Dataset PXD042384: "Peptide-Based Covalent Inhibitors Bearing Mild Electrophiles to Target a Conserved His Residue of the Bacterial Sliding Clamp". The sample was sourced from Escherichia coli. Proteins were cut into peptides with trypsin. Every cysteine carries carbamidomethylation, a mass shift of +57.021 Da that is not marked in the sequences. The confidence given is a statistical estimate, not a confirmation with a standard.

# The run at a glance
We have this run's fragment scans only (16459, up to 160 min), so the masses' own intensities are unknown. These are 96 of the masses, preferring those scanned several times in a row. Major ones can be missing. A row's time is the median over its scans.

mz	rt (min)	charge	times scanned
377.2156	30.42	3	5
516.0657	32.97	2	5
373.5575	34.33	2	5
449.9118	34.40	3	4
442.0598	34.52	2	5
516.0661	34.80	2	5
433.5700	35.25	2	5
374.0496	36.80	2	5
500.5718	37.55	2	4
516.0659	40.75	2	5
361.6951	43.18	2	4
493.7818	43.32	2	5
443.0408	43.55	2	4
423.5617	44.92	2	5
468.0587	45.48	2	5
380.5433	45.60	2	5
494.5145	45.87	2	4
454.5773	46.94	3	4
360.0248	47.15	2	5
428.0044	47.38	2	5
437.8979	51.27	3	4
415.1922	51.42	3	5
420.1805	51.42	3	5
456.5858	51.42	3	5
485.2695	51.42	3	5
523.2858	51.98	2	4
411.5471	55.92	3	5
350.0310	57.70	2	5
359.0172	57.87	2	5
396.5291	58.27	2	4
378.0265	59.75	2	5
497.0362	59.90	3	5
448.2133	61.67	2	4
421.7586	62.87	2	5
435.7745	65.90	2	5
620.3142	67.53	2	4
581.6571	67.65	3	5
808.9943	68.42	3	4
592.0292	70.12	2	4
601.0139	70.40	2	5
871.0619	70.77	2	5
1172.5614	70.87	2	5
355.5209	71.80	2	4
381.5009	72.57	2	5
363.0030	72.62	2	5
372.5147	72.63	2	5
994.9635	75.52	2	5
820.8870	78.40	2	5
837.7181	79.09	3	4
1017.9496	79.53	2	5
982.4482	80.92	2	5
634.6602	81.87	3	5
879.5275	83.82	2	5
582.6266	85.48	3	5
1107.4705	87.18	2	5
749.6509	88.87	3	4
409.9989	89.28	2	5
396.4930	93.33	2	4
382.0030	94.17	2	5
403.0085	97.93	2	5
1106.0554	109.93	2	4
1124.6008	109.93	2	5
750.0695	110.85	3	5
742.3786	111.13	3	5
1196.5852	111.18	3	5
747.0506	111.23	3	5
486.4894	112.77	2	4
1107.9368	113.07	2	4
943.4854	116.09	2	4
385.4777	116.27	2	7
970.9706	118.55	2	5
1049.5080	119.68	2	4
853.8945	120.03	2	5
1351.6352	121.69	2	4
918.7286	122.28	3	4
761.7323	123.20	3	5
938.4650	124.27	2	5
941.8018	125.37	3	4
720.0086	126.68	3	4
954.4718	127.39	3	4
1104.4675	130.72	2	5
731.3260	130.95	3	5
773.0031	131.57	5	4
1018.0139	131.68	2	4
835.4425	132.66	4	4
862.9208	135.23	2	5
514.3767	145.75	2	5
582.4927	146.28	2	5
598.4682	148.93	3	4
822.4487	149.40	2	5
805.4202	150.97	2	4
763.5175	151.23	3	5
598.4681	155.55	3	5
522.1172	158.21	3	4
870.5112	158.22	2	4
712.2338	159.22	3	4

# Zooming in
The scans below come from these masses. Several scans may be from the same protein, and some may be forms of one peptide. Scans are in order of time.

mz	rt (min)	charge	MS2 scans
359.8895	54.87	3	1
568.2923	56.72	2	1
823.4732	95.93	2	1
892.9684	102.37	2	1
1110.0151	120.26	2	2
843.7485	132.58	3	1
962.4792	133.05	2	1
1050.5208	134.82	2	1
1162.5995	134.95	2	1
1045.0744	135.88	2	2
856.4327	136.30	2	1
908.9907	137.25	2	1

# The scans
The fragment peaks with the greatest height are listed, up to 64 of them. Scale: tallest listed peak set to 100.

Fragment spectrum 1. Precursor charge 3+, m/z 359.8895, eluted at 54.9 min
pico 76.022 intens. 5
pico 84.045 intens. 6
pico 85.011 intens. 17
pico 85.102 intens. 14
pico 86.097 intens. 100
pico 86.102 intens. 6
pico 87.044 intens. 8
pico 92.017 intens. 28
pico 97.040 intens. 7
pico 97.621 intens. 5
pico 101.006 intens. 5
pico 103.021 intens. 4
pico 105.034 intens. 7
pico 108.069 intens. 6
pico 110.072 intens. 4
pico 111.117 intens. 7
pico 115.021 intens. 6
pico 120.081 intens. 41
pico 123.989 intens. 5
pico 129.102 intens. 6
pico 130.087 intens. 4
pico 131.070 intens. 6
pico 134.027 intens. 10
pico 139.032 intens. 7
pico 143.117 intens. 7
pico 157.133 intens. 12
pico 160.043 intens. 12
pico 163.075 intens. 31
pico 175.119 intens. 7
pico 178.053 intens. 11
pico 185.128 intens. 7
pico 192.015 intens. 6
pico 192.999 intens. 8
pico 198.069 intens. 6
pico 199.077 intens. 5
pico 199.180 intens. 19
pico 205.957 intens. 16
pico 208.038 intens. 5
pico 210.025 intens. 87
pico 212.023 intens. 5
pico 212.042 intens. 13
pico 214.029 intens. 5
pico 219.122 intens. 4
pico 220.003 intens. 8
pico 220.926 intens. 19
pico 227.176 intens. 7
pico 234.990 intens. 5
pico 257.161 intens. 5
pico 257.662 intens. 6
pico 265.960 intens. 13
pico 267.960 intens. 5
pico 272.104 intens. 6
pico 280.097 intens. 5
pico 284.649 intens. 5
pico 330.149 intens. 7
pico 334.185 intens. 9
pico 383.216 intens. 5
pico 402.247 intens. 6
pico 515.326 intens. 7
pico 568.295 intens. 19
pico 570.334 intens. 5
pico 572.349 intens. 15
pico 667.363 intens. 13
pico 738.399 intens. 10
Interpreted peaks: 175.12 -> y_1 +R, 383.22 -> y_3 +HA, 568.30 -> y_5 +GQ, 284.65 -> y_5(2+), 667.36 -> y_6 +V, 334.19 -> y_6(2+), 738.40 -> y_7 +A, 227.18 -> b_2 +II, 199.18 -> a_2, 84.05 -> imm Q-NH3, 86.10 -> imm L/I, 110.07 -> imm H
Sequence: IILAVGQHAR, 99%

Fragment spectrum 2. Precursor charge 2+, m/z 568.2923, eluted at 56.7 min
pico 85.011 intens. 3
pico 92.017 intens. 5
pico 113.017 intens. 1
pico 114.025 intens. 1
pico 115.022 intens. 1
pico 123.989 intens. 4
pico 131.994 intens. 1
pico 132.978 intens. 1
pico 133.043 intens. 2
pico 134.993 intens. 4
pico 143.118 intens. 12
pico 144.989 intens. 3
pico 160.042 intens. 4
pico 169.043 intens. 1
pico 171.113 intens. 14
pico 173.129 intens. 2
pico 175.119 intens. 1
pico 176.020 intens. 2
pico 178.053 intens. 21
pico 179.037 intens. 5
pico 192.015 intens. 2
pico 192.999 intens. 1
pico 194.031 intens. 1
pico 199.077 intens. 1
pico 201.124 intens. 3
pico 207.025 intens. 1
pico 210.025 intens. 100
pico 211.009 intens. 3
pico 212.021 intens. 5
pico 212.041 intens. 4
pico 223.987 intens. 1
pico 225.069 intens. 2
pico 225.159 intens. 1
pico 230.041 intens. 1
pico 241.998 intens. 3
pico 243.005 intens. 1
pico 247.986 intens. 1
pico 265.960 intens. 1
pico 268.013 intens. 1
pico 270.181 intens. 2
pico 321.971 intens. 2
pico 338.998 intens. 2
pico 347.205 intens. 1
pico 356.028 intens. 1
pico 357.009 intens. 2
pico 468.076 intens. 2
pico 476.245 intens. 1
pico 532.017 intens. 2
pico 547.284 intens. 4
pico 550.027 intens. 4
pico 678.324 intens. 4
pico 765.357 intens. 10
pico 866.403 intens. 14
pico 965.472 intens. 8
Interpreted peaks: 175.12 -> y_1 +R, 347.21 -> y_3 +TA, 476.25 -> y_4 +E, 547.28 -> y_5 +A, 678.32 -> y_6 +M, 765.36 -> y_7 +S, 866.40 -> y_8 +T, 965.47 -> y_9 +V, 171.11 -> b_2 +AV, 270.18 -> b_3 +V, 143.12 -> a_2
Sequence: AVVTSMAETAR, 99%

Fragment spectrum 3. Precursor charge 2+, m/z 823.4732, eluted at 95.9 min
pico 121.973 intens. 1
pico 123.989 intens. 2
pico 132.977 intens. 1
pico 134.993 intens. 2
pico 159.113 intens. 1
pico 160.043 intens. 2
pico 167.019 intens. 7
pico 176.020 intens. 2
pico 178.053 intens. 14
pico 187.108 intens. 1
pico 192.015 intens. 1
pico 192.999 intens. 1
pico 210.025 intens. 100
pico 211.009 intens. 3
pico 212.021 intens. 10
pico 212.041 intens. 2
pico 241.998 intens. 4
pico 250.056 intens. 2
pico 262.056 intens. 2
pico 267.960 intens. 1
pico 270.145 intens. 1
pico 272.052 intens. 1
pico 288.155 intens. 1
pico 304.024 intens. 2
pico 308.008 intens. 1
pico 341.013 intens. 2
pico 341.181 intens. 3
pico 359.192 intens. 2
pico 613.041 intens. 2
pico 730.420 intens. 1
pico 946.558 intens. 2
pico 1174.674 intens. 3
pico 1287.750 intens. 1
Interpreted peaks: 946.56 -> y_9, 1174.67 -> y_11 +DI, 1287.75 -> y_12 +I, 730.42 -> y_14(2+) +TA, 187.11 -> b_2 +SV, 288.16 -> b_3 +T, 359.19 -> b_4 +A, 270.15 -> b_3-H2O, 341.18 -> b_4-H2O, 159.11 -> a_2
Sequence: SVTAIDISSEKLALAK, 90%

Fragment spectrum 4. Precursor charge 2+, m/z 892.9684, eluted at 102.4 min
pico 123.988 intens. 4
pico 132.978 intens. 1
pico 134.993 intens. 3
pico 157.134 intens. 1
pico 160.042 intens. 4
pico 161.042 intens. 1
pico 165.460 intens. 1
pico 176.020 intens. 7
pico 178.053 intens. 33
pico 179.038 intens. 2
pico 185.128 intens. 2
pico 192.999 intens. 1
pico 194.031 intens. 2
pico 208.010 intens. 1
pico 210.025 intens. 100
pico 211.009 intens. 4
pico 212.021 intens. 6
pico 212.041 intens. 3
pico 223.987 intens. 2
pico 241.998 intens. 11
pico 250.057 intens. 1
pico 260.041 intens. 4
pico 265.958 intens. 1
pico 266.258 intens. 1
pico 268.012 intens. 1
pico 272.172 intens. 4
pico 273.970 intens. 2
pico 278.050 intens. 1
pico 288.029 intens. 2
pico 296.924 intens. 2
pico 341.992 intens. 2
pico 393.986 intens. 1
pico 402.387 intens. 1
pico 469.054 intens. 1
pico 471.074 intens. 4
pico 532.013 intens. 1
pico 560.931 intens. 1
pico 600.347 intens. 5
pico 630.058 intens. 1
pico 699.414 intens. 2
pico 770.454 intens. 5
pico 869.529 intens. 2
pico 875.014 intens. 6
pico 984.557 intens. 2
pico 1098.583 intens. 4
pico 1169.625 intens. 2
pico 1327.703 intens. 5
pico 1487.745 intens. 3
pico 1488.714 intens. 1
Interpreted peaks: 272.17 -> y_2 +PR, 600.35 -> y_6, 699.41 -> y_7 +V, 770.45 -> y_8 +A, 869.53 -> y_9 +V, 984.56 -> y_10 +D, 1098.58 -> y_11 +N, 1169.63 -> y_12 +A, 1327.70 -> y_14 +GT, 1487.75 -> y_15 +C, 185.13 -> b_2 +LA, 157.13 -> a_2
Sequence: LAICGTANDVAVSGAIPR, 90%

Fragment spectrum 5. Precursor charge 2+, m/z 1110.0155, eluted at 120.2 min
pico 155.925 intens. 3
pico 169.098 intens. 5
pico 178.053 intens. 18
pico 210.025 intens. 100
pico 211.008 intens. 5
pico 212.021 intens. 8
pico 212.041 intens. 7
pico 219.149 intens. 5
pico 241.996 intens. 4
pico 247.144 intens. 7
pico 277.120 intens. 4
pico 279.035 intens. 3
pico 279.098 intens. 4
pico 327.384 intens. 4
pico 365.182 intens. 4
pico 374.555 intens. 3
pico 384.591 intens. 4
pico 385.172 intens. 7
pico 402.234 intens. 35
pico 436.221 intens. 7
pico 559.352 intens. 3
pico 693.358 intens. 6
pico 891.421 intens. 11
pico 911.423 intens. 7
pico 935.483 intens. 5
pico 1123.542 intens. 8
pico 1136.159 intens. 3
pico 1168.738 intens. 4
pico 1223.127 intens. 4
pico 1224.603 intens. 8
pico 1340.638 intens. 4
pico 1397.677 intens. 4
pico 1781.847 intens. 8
Interpreted peaks: 402.23 -> y_4, 693.36 -> y_6 +YQ, 935.48 -> y_8 +EI, 1123.54 -> y_10 +GM, 1224.60 -> y_11 +T, 247.14 -> b_2 +FV, 219.15 -> a_2
Sequence: FVTDFEQQTGMEIYQPGTK, 90%

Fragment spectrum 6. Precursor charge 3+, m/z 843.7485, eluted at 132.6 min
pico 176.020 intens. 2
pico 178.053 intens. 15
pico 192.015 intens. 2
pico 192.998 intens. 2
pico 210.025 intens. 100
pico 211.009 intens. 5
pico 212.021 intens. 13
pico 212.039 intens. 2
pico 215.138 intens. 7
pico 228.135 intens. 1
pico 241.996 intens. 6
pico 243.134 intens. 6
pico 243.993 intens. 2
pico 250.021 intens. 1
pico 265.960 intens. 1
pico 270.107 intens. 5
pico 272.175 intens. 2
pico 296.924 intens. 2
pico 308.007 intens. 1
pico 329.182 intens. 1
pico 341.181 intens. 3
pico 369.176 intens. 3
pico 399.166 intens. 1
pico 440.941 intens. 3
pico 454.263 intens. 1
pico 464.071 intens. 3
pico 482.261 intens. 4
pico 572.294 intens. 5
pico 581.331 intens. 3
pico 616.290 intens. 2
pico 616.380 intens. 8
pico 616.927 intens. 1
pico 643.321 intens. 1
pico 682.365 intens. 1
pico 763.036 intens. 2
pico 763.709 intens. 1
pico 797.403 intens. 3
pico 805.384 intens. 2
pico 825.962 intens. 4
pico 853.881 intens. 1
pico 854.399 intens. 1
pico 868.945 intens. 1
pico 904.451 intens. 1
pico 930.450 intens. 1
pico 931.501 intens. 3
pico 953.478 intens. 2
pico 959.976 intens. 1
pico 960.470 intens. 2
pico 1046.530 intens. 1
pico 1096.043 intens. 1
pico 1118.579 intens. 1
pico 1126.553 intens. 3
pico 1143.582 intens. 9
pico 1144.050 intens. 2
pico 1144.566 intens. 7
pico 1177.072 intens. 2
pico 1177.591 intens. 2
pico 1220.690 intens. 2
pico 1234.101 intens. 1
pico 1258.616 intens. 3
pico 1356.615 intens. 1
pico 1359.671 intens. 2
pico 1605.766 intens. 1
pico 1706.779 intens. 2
Interpreted peaks: 616.38 -> y_5, 931.50 -> y_7 +WE, 1046.53 -> y_8 +D, 1143.58 -> y_9 +P, 572.29 -> y_9(2+), 1258.62 -> y_10 +D, 1359.67 -> y_11 +T, 1706.78 -> y_14 +TDM, 853.88 -> y_14(2+), 959.98 -> y_16(2+) +LV, 1144.05 -> y_20(2+), 763.04 -> y_20(3+), 243.13 -> b_2 +IE, 1126.55 -> y_9-NH3, 215.14 -> a_2, 960.47 -> y_16(2+) 13C
Sequence: IEPGDVLVTDMTDPDWEPIMKK, 90%

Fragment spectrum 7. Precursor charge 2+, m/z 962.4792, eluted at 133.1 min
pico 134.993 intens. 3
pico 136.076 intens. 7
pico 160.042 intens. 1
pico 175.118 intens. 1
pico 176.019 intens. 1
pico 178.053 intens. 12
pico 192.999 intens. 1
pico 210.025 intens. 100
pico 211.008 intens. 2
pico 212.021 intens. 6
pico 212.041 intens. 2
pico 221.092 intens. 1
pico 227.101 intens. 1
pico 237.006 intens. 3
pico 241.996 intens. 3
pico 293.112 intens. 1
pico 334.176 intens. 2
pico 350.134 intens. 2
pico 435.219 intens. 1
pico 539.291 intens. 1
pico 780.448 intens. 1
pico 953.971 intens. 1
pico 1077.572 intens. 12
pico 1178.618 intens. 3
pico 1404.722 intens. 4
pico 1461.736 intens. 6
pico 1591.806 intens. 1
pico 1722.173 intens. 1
Interpreted peaks: 175.12 -> y_1 +R, 780.45 -> y_6, 1077.57 -> y_9 +PEA, 539.29 -> y_9(2+), 1178.62 -> y_10 +T, 1404.72 -> y_12 +PE, 1461.74 -> y_13 +G, 334.18 -> b_3 +LGY, 953.97 -> prec-NH3(2+), 350.13 -> int GYE, 136.08 -> imm Y
Sequence: LGYEGPETPEAMTLFIR, 90%

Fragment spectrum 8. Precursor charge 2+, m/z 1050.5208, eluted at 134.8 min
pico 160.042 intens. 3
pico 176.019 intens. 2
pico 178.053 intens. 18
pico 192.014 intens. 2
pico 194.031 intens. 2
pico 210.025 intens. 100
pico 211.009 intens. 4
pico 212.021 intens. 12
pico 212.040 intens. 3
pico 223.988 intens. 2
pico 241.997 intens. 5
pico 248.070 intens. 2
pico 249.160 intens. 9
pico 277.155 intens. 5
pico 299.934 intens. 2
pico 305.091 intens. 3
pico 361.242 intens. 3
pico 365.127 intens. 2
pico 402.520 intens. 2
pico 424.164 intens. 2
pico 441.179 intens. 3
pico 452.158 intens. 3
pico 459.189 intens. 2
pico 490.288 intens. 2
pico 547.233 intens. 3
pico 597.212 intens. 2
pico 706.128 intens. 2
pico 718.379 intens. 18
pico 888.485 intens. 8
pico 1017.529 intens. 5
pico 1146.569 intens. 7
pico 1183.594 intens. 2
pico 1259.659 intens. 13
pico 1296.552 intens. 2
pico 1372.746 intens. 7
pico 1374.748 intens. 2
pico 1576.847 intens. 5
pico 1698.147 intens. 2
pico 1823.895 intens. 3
Interpreted peaks: 361.24 -> y_3 +TLK, 490.29 -> y_4 +E, 718.38 -> y_6 +PM, 888.49 -> y_8 +GL, 1017.53 -> y_9 +E, 1146.57 -> y_10 +E, 1259.66 -> y_11 +L, 1372.75 -> y_12 +I, 1576.85 -> y_14 +GF, 1823.90 -> y_16 +SC, 277.16 -> b_2 +YL, 249.16 -> a_2, 305.09 -> int SCG, 365.13 -> int CGF, 452.16 -> int SCGF, 459.19 -> int PMET
Sequence: YLSCGFILEEGLPMETLK, 99%

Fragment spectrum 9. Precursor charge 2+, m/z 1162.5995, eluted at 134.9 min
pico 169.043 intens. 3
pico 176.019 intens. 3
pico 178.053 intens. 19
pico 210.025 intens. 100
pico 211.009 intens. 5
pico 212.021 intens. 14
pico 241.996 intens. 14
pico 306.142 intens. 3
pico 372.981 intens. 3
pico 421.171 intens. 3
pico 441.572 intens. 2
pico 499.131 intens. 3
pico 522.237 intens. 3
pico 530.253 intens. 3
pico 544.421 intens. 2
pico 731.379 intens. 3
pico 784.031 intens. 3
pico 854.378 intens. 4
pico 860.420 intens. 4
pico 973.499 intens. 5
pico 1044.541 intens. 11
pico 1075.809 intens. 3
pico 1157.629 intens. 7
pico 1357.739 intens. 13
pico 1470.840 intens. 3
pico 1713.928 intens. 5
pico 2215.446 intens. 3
Interpreted peaks: 731.38 -> y_7, 860.42 -> y_8 +E, 973.50 -> y_9 +L, 1044.54 -> y_10 +A, 1157.63 -> y_11 +L, 1357.74 -> y_13 +SL, 1470.84 -> y_14 +I, 1713.93 -> y_16 +DQ, 306.14 -> b_3 +TGF, 854.38 -> b_8, 522.24 -> b_5-H2O, 421.17 -> int AYAD
Sequence: TGFAYADQISLLALEQSAQAAR, 90%

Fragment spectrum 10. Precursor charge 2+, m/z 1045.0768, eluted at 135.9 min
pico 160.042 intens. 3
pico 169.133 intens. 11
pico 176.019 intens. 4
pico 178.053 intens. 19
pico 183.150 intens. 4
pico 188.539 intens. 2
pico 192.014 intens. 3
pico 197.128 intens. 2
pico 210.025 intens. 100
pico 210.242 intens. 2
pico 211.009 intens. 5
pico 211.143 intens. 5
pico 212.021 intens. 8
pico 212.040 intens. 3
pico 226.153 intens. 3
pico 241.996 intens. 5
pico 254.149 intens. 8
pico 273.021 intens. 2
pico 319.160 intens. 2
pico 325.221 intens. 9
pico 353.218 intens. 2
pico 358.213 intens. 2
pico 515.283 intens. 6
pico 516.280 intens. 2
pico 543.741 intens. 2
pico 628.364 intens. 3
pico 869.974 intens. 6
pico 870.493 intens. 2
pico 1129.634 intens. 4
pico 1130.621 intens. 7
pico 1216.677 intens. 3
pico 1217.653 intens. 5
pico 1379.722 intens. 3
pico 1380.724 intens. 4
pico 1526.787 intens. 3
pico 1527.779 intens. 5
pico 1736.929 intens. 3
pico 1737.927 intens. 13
Interpreted peaks: 319.16 -> y_3 +GDK, 515.28 -> y_5 +PV, 628.36 -> y_6 +L, 1129.63 -> y_10, 1379.72 -> y_12 +YS, 1526.79 -> y_13 +F, 1736.93 -> y_15 +PI, 254.15 -> b_3 +VGP, 353.22 -> b_4 +V, 226.15 -> a_3, 325.22 -> a_4, 1380.72 -> y_12 13C
Sequence: VGPVPIFYSPYLQLPVGDK, 90%

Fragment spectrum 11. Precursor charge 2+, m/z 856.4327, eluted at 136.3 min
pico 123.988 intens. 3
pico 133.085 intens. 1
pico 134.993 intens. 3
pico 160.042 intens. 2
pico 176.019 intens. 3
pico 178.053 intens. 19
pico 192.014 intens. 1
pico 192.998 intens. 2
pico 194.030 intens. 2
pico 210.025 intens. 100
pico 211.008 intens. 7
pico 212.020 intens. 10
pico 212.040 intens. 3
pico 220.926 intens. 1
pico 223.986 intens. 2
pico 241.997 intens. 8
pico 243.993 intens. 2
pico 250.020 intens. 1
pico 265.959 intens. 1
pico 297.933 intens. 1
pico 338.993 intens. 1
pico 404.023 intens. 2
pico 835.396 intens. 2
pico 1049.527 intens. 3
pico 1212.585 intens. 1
Interpreted peaks: 835.40 -> y_7, 1049.53 -> y_9 +TL, 1212.59 -> y_10 +Y
Sequence: LGIDTYTLLEEMASR, 60%

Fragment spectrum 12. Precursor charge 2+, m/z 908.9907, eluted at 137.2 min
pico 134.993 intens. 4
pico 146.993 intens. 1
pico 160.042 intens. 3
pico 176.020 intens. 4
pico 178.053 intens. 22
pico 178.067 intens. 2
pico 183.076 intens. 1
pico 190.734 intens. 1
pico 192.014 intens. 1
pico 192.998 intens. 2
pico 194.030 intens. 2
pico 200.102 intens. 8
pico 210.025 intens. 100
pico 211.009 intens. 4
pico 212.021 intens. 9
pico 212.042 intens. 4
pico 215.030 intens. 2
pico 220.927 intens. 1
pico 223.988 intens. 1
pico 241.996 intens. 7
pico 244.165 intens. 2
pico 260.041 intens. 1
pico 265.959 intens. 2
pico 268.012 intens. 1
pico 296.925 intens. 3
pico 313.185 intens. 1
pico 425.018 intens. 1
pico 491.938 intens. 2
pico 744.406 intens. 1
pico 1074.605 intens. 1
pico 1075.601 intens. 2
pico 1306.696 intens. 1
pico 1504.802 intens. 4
Interpreted peaks: 244.17 -> y_2 +PK, 1074.61 -> y_10, 1306.70 -> y_12 +TM, 1504.80 -> y_14 +PT, 200.10 -> b_2 +AQ, 313.19 -> b_3 +L, 183.08 -> b_2-NH3, 1075.60 -> y_10 13C
Sequence: AQLPTTMTLMALGMLPK, 90%

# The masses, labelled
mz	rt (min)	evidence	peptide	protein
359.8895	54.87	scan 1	IILAVGQHAR	preT
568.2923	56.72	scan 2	AVVTSMAETAR	hypE
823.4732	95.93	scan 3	SVTAIDISSEKLALAK	gatD
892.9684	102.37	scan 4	LAICGTANDVAVSGAIPR	hypE
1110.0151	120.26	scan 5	FVTDFEQQTGMEIYQPGTK	preT
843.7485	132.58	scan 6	IEPGDVLVTDMTDPDWEPIMKK	ppsA
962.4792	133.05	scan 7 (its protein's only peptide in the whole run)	LGYEGPETPEAMTLFIR	ykgF (rests on one peptide)
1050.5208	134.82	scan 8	YLSCGFILEEGLPMETLK	hypE
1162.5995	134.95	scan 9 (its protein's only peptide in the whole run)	TGFAYADQISLLALEQSAQAAR	tldD (rests on one peptide)
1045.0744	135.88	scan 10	VGPVPIFYSPYLQLPVGDK	lptD
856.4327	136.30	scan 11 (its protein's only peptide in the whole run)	LGIDTYTLLEEMASR (uncertain)	lsrK, if the peptide is right (rests on one peptide)
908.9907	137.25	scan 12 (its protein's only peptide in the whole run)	AQLPTTMTLMALGMLPK	ilvB (rests on one peptide)

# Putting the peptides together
- Scans 1 and 5: 2 peptides of NAD-dependent dihydropyrimidine dehydrogenase subunit PreT (preT, Q8X645). These scans cover residues 104-122 and 340-349 of its 412 residues.
- Scans 2, 4 and 8: 3 peptides of Carbamoyl dehydratase HypE (hypE, P24193). These scans cover residues 75-121 of its 336 residues.